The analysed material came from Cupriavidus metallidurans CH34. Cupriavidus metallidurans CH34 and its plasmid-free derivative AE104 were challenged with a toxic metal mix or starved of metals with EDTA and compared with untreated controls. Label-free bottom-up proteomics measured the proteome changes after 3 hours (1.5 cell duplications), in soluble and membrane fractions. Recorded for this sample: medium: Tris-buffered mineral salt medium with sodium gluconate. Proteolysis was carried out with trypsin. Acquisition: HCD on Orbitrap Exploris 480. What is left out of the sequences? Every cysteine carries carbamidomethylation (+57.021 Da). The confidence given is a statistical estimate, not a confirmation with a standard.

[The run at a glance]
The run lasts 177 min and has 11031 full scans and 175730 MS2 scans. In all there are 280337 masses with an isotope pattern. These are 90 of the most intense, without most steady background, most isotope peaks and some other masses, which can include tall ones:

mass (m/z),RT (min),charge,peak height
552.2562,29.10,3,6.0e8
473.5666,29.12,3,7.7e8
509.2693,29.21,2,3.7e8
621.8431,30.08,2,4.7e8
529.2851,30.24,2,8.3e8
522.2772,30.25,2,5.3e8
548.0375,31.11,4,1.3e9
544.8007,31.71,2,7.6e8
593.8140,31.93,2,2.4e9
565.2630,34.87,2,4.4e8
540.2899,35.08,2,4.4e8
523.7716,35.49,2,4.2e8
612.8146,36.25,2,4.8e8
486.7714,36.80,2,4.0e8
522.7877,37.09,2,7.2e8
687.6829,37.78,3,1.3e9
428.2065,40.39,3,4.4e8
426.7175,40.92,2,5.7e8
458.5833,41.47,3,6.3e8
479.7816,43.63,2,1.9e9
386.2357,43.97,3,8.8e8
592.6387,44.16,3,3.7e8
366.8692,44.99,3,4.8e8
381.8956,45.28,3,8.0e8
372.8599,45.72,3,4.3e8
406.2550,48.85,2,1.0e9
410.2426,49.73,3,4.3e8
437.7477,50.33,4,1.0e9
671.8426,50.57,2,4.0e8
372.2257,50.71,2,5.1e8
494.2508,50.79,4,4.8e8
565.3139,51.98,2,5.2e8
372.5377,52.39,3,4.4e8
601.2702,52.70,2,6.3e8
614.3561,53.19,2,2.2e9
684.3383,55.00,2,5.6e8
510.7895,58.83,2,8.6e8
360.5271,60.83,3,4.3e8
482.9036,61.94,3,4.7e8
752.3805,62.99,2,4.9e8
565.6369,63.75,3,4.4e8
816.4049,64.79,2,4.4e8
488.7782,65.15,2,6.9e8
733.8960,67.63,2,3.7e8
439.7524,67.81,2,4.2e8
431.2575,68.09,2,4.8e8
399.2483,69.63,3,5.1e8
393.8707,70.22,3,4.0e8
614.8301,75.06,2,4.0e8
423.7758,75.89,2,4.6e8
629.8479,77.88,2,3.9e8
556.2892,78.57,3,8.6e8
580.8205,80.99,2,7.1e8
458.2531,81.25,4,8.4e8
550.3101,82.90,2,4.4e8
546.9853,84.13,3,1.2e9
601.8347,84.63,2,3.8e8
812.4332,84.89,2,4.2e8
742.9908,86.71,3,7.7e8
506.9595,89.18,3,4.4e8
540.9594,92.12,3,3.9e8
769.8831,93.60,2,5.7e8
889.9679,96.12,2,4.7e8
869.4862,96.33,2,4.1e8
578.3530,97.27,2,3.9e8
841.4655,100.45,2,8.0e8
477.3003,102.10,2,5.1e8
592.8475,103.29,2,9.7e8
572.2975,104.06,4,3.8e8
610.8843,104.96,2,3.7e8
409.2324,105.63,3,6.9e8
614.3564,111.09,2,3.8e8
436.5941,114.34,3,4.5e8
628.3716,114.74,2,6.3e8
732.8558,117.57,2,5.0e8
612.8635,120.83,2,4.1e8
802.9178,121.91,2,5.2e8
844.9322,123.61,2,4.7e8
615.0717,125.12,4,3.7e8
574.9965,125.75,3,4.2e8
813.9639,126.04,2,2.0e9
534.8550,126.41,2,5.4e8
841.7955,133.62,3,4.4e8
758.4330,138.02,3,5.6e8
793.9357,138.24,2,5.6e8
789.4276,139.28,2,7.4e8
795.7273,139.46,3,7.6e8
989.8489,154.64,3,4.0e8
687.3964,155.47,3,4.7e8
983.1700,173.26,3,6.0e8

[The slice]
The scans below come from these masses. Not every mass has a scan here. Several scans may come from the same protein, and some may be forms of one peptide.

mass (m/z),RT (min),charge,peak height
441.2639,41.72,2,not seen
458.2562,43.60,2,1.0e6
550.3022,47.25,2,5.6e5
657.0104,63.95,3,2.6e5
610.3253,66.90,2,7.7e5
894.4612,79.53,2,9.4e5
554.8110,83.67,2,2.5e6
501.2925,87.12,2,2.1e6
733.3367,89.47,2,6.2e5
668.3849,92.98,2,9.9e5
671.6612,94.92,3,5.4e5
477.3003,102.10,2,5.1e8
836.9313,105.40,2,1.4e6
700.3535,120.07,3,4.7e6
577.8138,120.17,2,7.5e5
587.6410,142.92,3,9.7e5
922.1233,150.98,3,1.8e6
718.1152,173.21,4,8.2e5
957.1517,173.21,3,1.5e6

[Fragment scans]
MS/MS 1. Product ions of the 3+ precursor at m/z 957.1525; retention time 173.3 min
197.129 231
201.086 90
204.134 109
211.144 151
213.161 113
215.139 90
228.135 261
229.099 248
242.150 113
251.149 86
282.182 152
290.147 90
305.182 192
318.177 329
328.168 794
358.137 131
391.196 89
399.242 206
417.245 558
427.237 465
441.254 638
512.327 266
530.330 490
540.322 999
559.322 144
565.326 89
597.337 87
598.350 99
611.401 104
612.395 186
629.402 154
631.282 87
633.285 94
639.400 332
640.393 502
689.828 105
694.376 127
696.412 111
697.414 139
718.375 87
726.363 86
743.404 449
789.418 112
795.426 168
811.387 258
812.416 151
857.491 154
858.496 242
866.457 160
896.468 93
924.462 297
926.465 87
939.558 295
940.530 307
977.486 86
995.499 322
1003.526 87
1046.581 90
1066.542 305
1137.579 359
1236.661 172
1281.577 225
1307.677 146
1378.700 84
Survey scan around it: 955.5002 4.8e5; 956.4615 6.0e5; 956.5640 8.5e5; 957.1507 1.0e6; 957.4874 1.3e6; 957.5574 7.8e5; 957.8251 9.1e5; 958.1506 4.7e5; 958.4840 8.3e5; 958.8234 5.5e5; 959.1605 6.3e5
Best match: LHSICEAIAGNDPLAAVAAEATEFLTGK (prob. 99%)
Protein: Regulatory protein, IclR family (Rmet_2600, Q1LK49)
Peak identities:
mz,ion
204.134,y2+
305.182,y3+
565.326,y5+
694.376,y6+
795.426,y7+
866.457,y8+
1066.542,y10+
1137.579,y11+
1236.661,y12+
1307.677,y13+
1378.700,y14+
251.149,b2+
811.387,b7+
924.462,b8+
995.499,b9+
1281.577,b12+
689.828,b13++
977.486,b9-H2O+
896.468,a8+
242.150,int IAG
282.182,int PLA
358.137,int AGND

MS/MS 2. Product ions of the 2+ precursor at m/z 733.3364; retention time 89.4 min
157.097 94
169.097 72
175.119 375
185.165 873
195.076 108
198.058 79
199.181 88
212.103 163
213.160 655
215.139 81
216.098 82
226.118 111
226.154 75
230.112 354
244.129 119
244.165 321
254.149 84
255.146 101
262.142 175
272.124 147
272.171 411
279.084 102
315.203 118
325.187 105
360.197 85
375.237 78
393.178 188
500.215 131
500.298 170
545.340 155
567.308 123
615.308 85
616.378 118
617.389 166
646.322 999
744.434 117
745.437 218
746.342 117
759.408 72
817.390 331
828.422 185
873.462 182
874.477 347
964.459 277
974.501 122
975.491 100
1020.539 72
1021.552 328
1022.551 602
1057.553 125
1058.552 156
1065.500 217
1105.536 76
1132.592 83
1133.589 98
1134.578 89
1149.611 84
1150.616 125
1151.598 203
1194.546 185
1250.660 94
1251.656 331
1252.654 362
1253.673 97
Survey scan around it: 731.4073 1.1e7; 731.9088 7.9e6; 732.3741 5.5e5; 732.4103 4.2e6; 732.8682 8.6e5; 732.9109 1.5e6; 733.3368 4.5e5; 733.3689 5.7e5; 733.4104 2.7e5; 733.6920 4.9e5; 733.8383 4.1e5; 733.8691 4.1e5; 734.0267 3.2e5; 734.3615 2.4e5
Best match: DGVETFAMDVEPR (prob. 99%)
Protein: Transcriptional regulator, LysR family (Rmet_5571, Q1LBP6)
Peak identities:
mz,ion
175.119,y1+
272.171,y2+
615.308,y5+
746.342,y6+
817.390,y7+
964.459,y8+
1065.500,y9+
1194.546,y10+
272.124,b3+
255.146,y2-NH3+
244.129,a3+
Apparently also in the isolation window: LVM(ox)MTNIPGVMDK, 2+, precursor 732.87. Ions: b2+ 213.160, y2+ 262.142, b3+ 360.197, y3+ 393.178, y6+ 646.322, y7+ 759.408, y9+ 974.501, y10+ 1105.536

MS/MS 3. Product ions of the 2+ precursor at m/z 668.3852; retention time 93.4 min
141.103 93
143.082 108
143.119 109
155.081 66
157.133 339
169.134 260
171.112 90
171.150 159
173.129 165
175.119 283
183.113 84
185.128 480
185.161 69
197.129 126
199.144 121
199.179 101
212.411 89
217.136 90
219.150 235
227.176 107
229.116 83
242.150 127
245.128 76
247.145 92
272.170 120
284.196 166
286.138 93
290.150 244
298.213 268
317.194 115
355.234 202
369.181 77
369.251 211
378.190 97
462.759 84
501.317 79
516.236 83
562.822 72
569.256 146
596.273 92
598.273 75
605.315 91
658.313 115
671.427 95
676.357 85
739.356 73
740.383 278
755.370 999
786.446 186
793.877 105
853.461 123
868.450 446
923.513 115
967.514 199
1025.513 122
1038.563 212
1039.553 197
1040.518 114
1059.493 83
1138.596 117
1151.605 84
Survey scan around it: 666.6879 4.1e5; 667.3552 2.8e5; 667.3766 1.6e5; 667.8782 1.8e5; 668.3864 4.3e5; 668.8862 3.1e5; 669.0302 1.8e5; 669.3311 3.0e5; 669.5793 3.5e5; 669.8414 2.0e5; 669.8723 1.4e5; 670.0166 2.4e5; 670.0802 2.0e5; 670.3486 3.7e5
Best match: ALLAVLPPEDAAR (prob. 99%)
Protein: Regulatory protein, IclR family (Rmet_2600, Q1LK49)
Peak identities:
mz,ion
175.119,y1+
317.194,y3+
658.313,y6+
755.370,y7+
378.190,y7++
868.450,y8+
967.514,y9+
1038.563,y10+
185.128,b2+
298.213,b3+
369.251,b4+
369.181,y7-H2O++
157.133,a2+
284.196,int LAV

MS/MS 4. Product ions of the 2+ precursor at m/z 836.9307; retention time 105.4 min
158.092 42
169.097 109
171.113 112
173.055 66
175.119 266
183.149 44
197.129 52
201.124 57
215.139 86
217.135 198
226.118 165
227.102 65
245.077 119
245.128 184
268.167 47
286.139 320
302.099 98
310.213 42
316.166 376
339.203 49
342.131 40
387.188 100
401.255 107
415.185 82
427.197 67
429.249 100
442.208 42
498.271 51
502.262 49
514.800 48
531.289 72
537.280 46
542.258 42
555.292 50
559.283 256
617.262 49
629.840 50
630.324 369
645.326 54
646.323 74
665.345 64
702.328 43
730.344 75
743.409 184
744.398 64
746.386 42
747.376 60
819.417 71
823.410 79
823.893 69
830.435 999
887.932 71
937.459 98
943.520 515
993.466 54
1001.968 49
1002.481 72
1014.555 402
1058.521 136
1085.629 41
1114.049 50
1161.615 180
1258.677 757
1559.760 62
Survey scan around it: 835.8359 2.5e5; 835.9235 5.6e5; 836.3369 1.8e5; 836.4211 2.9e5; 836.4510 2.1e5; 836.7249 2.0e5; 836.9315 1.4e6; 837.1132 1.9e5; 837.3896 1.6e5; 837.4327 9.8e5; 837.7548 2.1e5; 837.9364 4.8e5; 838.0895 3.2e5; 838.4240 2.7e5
Best match: IGDEPFAISLAGPTER (prob. 99%)
Protein: Regulatory protein, IclR family (Rmet_2600, Q1LK49)
Peak identities:
mz,ion
175.119,y1+
502.262,y4+
559.283,y5+
630.324,y6+
743.409,y7+
830.435,y8+
943.520,y9+
1014.555,y10+
1161.615,y11+
1258.677,y12+
629.840,y12++
1559.760,y15+
171.113,b2+
286.139,b3+
415.185,b4+
730.344,b7+
158.092,y1-NH3+
542.258,y5-NH3+
387.188,a4+
173.055,int GD
201.124,int IS
217.135,int PF-CO
226.118,int AGP
227.102,int EP
245.077,int DE
245.128,int PF
302.099,int GDE
316.166,int PFA
339.203,int LAGP
342.131,int DEP
429.249,int PFAI

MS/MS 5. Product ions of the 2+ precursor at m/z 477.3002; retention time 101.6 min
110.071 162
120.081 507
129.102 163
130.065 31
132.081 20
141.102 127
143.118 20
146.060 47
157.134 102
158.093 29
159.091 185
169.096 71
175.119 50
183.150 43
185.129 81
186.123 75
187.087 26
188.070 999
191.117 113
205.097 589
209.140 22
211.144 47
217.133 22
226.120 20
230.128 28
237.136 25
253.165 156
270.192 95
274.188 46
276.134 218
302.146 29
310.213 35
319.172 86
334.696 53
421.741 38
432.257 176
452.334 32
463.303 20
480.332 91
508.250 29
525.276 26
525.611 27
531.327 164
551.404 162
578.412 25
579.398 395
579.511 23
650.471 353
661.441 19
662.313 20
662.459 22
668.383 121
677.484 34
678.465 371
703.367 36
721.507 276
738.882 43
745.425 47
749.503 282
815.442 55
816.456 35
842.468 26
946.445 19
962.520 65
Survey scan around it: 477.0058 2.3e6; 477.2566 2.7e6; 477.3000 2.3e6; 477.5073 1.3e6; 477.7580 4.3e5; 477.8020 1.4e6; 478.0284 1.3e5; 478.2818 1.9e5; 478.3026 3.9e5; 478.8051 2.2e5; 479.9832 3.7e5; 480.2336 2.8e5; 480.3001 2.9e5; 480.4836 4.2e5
Best match: no reliable match

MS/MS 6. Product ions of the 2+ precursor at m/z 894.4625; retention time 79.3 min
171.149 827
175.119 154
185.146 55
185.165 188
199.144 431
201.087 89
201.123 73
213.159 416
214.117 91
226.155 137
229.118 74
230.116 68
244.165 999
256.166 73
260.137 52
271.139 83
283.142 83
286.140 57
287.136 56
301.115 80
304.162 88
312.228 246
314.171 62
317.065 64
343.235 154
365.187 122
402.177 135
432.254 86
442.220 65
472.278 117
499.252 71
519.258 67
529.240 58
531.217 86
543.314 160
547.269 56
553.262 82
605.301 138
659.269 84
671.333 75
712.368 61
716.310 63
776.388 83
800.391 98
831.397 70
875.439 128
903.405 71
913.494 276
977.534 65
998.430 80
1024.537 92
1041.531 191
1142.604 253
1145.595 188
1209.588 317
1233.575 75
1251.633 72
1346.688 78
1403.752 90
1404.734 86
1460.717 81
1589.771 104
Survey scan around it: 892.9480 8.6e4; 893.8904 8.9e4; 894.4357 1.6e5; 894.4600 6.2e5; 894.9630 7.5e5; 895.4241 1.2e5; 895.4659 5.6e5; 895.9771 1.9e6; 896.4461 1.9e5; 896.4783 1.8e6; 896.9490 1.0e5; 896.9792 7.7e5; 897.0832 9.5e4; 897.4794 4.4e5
Best match: VVEGGGFTQGAELAEVPK (prob. 99%)
Protein: Transcriptional regulator, LysR family (Rmet_5571, Q1LBP6)
Peak identities:
mz,ion
244.165,y2+
343.235,y3+
472.278,y4+
543.314,y5+
913.494,y9+
1142.604,y11+
1346.688,y13+
1460.717,y15+
1589.771,y16+
199.144,b2+
499.252,b6+
875.439,b9+
226.155,y2-H2O+
1024.537,y10-NH3+
171.149,a2+
201.087,int AE
201.123,int VE-CO
229.118,int VE
286.140,int VEG
287.136,int TQG
301.115,int EGGG
314.171,int AEL

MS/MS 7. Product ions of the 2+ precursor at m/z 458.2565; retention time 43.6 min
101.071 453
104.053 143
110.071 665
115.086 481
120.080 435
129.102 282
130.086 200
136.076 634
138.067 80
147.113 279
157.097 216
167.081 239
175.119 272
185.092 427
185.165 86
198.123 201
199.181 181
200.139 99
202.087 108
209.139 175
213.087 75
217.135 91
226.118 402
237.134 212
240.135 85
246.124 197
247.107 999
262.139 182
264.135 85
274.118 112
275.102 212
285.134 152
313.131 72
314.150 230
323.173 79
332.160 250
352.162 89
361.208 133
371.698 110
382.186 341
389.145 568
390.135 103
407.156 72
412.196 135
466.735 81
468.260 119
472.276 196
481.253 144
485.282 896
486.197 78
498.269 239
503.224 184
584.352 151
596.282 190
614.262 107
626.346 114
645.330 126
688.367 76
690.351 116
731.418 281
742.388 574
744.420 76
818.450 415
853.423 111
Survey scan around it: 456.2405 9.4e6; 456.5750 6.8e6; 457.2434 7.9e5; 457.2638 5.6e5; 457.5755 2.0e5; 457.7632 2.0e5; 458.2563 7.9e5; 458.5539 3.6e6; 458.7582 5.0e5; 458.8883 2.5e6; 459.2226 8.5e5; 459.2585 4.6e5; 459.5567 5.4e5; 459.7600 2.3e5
Best match: PSFVPAAAR (prob. 99%)
Protein: Regulatory protein, IclR family (Rmet_2600, Q1LK49)
Peak identities:
mz,ion
175.119,y1+
485.282,y5+
584.352,y6+
731.418,y7+
818.450,y8+
185.092,b2+
332.160,b3+
468.260,y5-NH3+
167.081,b2-H2O+
314.150,b3-H2O+
157.097,a2+
240.135,int PAA
120.080,F immonium
Apparently also in the isolation window: QYDPQPFHVDK, 3+, precursor 458.55. Ions: y1+ 147.113, y2+ 262.139, y3+ 361.208, b3+ 407.156, y4+ 498.269, y5+ 645.330, y6+ 742.388

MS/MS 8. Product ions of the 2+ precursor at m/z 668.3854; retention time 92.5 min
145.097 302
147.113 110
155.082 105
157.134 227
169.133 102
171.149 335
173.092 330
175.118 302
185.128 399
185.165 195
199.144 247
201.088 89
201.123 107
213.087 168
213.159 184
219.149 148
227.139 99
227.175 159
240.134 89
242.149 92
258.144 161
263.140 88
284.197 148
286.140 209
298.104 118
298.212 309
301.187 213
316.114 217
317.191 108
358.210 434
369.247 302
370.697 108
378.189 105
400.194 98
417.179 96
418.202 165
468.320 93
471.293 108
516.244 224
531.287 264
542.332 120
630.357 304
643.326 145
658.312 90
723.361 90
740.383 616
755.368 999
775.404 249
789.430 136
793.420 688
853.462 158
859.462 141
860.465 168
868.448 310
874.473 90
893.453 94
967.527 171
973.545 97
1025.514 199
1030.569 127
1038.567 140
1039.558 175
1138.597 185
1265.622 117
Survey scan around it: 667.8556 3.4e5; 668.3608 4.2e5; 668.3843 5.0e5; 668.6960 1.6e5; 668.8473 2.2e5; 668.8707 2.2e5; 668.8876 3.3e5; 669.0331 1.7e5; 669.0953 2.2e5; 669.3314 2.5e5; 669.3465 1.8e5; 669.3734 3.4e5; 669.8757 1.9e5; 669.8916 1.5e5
Same precursor as scan 3. Shared peaks include scan 3's y1+, y3+, y6+, y7+, y7++, y8+, y9+ and y10+.
Best match: ALLAVLPPEDAAR (prob. 99%)
Protein: Regulatory protein, IclR family (Rmet_2600, Q1LK49)
Peak identities:
mz,ion
175.118,y1+
317.191,y3+
658.312,y6+
755.368,y7+
378.189,y7++
868.448,y8+
967.527,y9+
1038.567,y10+
185.128,b2+
298.212,b3+
369.247,b4+
468.320,b5+
157.134,a2+
284.197,int LAV
298.104,int EDA-H2O
316.114,int EDA

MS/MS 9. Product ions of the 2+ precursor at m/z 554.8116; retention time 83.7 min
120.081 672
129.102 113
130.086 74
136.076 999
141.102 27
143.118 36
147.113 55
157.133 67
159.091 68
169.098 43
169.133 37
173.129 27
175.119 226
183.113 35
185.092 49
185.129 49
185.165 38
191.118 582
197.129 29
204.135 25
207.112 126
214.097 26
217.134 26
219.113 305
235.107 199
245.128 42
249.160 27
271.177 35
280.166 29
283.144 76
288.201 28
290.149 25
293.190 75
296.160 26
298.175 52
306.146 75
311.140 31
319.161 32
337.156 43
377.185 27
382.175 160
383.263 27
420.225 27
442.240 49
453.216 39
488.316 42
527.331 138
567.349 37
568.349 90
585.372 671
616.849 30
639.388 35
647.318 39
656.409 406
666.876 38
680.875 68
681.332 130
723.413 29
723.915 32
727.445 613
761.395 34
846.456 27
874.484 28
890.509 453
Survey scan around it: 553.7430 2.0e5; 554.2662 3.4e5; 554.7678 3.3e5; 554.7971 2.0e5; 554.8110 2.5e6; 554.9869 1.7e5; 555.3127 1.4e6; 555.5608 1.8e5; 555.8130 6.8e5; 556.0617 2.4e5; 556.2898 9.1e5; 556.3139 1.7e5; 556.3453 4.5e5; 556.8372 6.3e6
Best match: AFYAAPSLIR (prob. 99%)
Protein: Transcriptional regulator, LysR family (Rmet_5571, Q1LBP6)
Peak identities:
mz,ion
175.119,y1+
288.201,y2+
488.316,y4+
585.372,y5+
293.190,y5++
656.409,y6+
727.445,y7+
890.509,y8+
219.113,b2+
382.175,b3+
453.216,b4+
271.177,y2-NH3+
568.349,y5-NH3+
639.388,y6-NH3+
191.118,a2+
141.102,int AP-CO
169.098,int AP
185.092,int PS
207.112,int YA-CO
235.107,int YA
280.166,int PSL-H2O
283.144,int FY-CO
298.175,int PSL
306.146,int YAA
311.140,int FY
120.081,F immonium
136.076,Y immonium

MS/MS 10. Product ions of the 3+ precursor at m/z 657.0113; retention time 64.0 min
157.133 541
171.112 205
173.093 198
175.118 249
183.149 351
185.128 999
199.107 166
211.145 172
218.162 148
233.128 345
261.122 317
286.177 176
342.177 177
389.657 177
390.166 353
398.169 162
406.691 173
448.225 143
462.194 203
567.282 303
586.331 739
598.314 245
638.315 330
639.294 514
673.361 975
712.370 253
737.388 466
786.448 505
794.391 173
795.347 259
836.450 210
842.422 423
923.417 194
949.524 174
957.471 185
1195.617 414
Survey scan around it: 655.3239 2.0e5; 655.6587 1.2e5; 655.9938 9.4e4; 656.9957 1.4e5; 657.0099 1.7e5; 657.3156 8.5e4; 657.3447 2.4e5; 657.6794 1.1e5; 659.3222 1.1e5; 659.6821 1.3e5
Best match: IATPYEVGSQHLSPTVNR (prob. 90%)
Protein: Transcriptional regulator, LysR family (Rmet_5571, Q1LBP6)
Peak identities:
mz,ion
175.118,y1+
586.331,y5+
673.361,y6+
786.448,y7+
1195.617,y11+
598.314,y11++
712.370,y13++
842.422,y15++
185.128,b2+
286.177,b3+
157.133,a2+
171.112,int TP-CO
173.093,int AT
199.107,int TP
233.128,int PY-CO
261.122,int PY
390.166,int PYE

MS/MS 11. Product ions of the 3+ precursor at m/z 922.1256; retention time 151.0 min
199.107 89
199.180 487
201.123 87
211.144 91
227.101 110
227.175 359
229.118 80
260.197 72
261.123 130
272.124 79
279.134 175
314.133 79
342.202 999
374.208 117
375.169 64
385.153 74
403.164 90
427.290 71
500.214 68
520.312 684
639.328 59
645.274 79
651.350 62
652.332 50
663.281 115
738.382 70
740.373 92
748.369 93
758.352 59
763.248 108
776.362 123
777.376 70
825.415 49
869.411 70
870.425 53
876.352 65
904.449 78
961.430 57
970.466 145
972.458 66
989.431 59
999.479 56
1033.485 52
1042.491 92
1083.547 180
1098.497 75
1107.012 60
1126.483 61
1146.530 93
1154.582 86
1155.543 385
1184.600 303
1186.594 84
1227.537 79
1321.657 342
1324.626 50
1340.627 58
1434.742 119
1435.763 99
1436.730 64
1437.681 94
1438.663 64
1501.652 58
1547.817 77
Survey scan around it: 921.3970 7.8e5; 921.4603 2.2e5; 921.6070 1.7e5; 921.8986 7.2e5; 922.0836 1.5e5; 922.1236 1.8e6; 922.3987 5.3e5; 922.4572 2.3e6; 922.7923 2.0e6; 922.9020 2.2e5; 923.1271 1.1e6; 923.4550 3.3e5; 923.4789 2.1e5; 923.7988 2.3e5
Best match: LLDLPESSCSDLLHTLTETGYLMR (prob. 99%)
Protein: Regulatory protein, IclR family (Rmet_2600, Q1LK49)
Peak identities:
mz,ion
639.328,y5+
740.373,y6+
869.411,y7+
970.466,y8+
1083.547,y9+
1184.600,y10+
1321.657,y11+
1434.742,y12+
1547.817,y13+
1042.491,y18++
1107.012,y19++
1155.543,y20++
227.175,b2+
342.202,b3+
652.332,y11-H2O++
1033.485,y18-H2O++
1098.497,y19-NH3++
1146.530,y20-H2O++
199.180,a2+
199.107,int PE-CO
201.123,int LD-CO
211.144,int LP
227.101,int PE
229.118,int LD
314.133,int PES

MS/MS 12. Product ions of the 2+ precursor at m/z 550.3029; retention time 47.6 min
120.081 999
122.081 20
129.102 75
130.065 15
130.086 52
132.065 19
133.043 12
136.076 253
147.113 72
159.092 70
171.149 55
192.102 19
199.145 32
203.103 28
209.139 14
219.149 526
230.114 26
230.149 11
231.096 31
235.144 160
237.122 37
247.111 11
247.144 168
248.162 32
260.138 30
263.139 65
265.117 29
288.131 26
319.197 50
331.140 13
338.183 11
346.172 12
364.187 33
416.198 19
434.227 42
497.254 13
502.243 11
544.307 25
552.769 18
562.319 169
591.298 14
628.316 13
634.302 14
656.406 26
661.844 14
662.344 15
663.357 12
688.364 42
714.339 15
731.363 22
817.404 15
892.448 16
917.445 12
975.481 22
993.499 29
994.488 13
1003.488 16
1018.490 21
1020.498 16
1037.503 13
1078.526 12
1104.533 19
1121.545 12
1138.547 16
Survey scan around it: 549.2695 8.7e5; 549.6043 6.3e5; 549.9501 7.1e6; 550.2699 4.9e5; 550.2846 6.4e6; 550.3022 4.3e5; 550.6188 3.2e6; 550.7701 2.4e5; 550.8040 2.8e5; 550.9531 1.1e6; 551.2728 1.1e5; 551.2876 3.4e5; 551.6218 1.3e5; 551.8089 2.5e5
Best match: TEVNPVALEK (prob. 25%); something else (prob. 75%)
Protein: Regulatory protein, IclR family (Rmet_2600, Q1LK49), if the peptide is right
Peak identities:
mz,ion
147.113,y1+
656.406,y6+
231.096,b2+
129.102,y1-H2O+
130.086,y1-NH3+
203.103,a2+

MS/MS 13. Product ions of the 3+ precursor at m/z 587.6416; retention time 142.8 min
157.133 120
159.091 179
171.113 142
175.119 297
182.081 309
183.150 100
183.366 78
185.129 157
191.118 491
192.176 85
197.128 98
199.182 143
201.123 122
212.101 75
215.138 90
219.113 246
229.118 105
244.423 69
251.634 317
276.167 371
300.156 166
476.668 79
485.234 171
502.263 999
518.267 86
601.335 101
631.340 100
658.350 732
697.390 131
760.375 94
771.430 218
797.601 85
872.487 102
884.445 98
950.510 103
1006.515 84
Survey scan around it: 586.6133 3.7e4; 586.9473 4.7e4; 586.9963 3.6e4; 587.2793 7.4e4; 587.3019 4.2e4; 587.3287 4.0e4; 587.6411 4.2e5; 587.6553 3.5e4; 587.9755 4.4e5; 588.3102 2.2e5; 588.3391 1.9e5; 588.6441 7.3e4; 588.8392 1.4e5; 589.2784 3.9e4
Best match: AFLDALEETLGVPETR (prob. 99%)
Protein: Transcriptional regulator, LysR family (Rmet_5571, Q1LBP6)
Peak identities:
mz,ion
175.119,y1+
276.167,y2+
502.263,y4+
251.634,y4++
601.335,y5+
658.350,y6+
771.430,y7+
872.487,y8+
219.113,b2+
518.267,b5+
631.340,b6+
760.375,b7+
485.234,y4-NH3+
191.118,a2+
157.133,int AL-CO
171.113,int LG
185.129,int AL
197.128,int VP
201.123,int LD-CO
215.138,int TL
229.118,int LD
300.156,int LDA

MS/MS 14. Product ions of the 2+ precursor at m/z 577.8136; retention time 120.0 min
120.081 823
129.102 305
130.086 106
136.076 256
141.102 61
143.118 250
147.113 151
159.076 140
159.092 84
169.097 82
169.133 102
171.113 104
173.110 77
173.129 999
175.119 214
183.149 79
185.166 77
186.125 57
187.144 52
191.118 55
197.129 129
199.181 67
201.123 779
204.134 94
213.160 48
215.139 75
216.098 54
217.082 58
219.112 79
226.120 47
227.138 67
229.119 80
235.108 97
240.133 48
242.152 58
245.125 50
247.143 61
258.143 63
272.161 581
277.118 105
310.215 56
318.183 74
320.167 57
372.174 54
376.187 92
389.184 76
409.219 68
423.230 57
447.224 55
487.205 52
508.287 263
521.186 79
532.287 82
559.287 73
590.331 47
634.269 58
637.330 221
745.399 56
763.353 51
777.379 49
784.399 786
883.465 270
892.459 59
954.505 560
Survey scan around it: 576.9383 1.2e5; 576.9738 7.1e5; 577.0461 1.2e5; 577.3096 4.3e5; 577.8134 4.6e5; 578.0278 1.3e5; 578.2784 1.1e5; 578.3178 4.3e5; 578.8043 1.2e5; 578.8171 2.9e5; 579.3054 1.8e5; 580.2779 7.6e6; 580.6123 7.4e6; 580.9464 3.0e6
Best match: SLAVFEVFSR (prob. 99%)
Protein: Regulatory protein, IclR family (Rmet_2600, Q1LK49)
Peak identities:
mz,ion
175.119,y1+
409.219,y3+
508.287,y4+
637.330,y5+
784.399,y6+
883.465,y7+
954.505,y8+
201.123,b2+
272.161,b3+
245.125,y2-NH3+
173.129,a2+
143.118,int AV-CO
171.113,int AV
229.119,int EV
235.108,int FS
247.143,int VF
277.118,int FE
318.183,int AVF
376.187,int VFE
447.224,int AVFE
120.081,F immonium

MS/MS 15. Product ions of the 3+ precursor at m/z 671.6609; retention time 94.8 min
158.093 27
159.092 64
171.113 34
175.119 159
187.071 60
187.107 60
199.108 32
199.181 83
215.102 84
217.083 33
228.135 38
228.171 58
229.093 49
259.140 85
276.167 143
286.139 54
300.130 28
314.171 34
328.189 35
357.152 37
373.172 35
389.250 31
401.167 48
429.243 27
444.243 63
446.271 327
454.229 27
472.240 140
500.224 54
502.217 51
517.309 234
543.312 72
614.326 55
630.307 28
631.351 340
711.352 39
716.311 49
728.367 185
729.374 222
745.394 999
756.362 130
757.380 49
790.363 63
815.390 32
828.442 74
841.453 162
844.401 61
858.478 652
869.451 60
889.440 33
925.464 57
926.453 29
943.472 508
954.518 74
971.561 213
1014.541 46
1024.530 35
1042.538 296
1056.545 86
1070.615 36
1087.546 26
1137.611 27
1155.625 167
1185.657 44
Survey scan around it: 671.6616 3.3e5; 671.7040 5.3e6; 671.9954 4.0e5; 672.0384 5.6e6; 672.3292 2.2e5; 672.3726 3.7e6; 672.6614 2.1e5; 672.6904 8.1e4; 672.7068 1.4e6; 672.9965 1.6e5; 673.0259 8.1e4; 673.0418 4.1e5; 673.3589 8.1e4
Best match: TPQDLQGWPTVGNLDDTR (prob. 90%)
Protein: Transcriptional regulator, LysR family (Rmet_5571, Q1LBP6)
Peak identities:
mz,ion
175.119,y1+
276.167,y2+
790.363,y7+
889.440,y8+
1087.546,y10+
199.108,b2+
158.093,y1-NH3+
259.140,y2-NH3+
171.113,a2+
159.092,W immonium
Apparently also in the isolation window: VKSEVGEVDVLINNAGITR, 3+, precursor 671.70. Ions: b2+ 228.171, y3+ 389.250, b4+ 444.243, y4+ 446.271, y5+ 517.309, b5+ 543.312, y6+ 631.351, b7+ 729.374, y7+ 745.394, b8+ 828.442, y8+ 858.478, b9+ 943.472, y9+ 971.561, b10+ 1042.538, b11+ 1155.625, y11+ 1185.657

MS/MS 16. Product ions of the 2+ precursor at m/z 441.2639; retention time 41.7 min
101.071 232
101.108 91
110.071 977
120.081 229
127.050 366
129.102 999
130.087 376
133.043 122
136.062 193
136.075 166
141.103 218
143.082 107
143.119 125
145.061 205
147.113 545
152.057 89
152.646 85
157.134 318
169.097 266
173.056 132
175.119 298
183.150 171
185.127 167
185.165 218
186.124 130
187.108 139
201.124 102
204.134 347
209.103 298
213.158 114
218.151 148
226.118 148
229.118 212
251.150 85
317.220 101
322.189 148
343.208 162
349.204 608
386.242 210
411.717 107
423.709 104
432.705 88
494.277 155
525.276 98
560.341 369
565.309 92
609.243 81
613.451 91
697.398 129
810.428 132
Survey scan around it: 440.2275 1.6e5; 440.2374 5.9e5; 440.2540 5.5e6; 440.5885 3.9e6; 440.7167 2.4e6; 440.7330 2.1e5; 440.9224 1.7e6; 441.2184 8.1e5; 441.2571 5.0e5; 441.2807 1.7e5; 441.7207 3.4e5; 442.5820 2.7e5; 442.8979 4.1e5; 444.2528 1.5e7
Best match: ALHATALGK (prob. 99%)
Protein: Regulatory protein, IclR family (Rmet_2600, Q1LK49)
Peak identities:
mz,ion
147.113,y1+
204.134,y2+
317.220,y3+
560.341,y6+
697.398,y7+
349.204,y7++
185.127,b2+
322.189,b3+
494.277,b5+
565.309,b6+
129.102,y1-H2O+
130.087,y1-NH3+
186.124,y2-H2O+
187.108,y2-NH3+
157.134,a2+
209.103,int HA
251.150,int LH
101.108,K immonium
110.071,H immonium

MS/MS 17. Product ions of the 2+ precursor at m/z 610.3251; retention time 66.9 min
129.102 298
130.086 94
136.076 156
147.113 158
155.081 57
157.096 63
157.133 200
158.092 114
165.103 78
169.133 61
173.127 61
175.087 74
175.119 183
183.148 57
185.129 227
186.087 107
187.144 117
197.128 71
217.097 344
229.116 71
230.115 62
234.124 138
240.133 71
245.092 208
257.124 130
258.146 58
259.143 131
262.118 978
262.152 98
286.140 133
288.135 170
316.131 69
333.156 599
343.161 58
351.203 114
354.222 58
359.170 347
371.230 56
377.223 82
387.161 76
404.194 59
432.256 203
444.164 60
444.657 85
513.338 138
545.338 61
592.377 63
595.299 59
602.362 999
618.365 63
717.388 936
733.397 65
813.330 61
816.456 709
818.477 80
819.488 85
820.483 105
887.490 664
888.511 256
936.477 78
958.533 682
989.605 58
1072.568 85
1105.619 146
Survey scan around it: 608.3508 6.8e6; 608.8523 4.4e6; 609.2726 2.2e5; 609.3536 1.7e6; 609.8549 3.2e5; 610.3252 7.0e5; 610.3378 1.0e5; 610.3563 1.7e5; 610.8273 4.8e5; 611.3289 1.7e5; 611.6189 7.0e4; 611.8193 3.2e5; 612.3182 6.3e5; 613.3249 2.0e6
Best match: FNAAVDGLGVTR (prob. 99%)
Protein: Transcriptional regulator, LysR family (Rmet_5571, Q1LBP6)
Peak identities:
mz,ion
175.119,y1+
432.256,y4+
545.338,y5+
602.362,y6+
717.388,y7+
816.456,y8+
887.490,y9+
958.533,y10+
1072.568,y11+
262.118,b2+
333.156,b3+
404.194,b4+
158.092,y1-NH3+
259.143,y2-NH3+
245.092,b2-NH3+
316.131,b3-NH3+
234.124,a2+
129.102,int GV-CO
157.096,int GV
186.087,int NA
240.133,int GVT-H2O
257.124,int NAA
258.146,int GVT
286.140,int AVD
343.161,int AVDG
371.230,int LGVT

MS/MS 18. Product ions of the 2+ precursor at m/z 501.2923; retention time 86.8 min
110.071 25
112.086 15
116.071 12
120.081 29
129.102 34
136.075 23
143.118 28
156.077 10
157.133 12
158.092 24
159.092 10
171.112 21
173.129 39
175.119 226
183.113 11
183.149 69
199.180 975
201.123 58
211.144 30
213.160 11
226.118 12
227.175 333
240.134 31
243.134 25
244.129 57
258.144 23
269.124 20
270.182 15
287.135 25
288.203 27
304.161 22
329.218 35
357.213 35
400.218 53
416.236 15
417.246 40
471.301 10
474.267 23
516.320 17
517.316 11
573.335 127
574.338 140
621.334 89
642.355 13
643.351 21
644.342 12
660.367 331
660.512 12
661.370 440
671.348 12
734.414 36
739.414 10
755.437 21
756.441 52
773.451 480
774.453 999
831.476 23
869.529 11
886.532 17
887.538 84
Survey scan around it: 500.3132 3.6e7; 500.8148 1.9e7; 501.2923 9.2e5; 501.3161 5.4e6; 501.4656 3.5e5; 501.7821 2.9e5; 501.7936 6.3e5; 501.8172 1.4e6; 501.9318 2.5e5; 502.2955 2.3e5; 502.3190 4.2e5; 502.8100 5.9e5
Best match: VAPLFGELR (prob. 90%)
Protein: Transcriptional regulator, LysR family (Rmet_5571, Q1LBP6)
Peak identities:
mz,ion
175.119,y1+
288.203,y2+
417.246,y3+
474.267,y4+
621.334,y5+
734.414,y6+
831.476,y7+
416.236,y7++
171.112,b2+
158.092,y1-NH3+
400.218,y3-NH3+
143.118,a2+
112.086,R-NH3 immonium
120.081,F immonium
Apparently also in the isolation window: LILSGVLER, 2+, precursor 500.31. Ions: b2+ 227.175, y2+ 304.161, y5+ 573.335, y6+ 660.367, y7+ 773.451, y8+ 886.532

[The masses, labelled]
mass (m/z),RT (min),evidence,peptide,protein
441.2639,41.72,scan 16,ALHATALGK,"Regulatory protein, IclR family (Q1LK49)"
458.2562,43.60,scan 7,PSFVPAAAR,"Regulatory protein, IclR family (Q1LK49)"
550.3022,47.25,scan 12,TEVNPVALEK (only a guess),"Regulatory protein, IclR family (Q1LK49), if the peptide is right"
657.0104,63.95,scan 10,IATPYEVGSQHLSPTVNR,"Transcriptional regulator, LysR family (Q1LBP6)"
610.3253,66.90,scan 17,FNAAVDGLGVTR,"Transcriptional regulator, LysR family (Q1LBP6)"
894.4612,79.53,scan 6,VVEGGGFTQGAELAEVPK,"Transcriptional regulator, LysR family (Q1LBP6)"
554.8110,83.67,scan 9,AFYAAPSLIR,"Transcriptional regulator, LysR family (Q1LBP6)"
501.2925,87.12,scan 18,VAPLFGELR,"Transcriptional regulator, LysR family (Q1LBP6)"
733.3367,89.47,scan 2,DGVETFAMDVEPR,"Transcriptional regulator, LysR family (Q1LBP6)"
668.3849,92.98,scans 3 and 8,ALLAVLPPEDAAR,"Regulatory protein, IclR family (Q1LK49)"
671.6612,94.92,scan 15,TPQDLQGWPTVGNLDDTR,"Transcriptional regulator, LysR family (Q1LBP6)"
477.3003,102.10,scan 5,unassigned,-
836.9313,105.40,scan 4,IGDEPFAISLAGPTER,"Regulatory protein, IclR family (Q1LK49)"
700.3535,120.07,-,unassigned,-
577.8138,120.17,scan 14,SLAVFEVFSR,"Regulatory protein, IclR family (Q1LK49)"
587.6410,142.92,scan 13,AFLDALEETLGVPETR,"Transcriptional regulator, LysR family (Q1LBP6)"
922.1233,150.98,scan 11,LLDLPESSCSDLLHTLTETGYLMR,"Regulatory protein, IclR family (Q1LK49)"
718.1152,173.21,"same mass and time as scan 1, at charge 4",LHSICEAIAGNDPLAAVAAEATEFLTGK,"Regulatory protein, IclR family (Q1LK49)"
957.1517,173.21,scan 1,LHSICEAIAGNDPLAAVAAEATEFLTGK,"Regulatory protein, IclR family (Q1LK49)"

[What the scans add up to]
- Scans 1, 3, 4, 7, 8, 11, 14 and 16: 7 peptides of Regulatory protein, IclR family (Rmet_2600, Q1LK49). These scans cover residues 2-20, 33-56, 69-96, 134-155 and 208-223 of its 249 residues. Scan 12 may belong here too.
- Scans 2, 6, 9, 10, 13, 15, 17 and 18: 8 peptides of Transcriptional regulator, LysR family (Rmet_5571, Q1LBP6). These scans cover residues 15-32, 71-79, 98-115, 168-177, 184-201, 207-219, 229-240 and 285-300 of its 332 residues.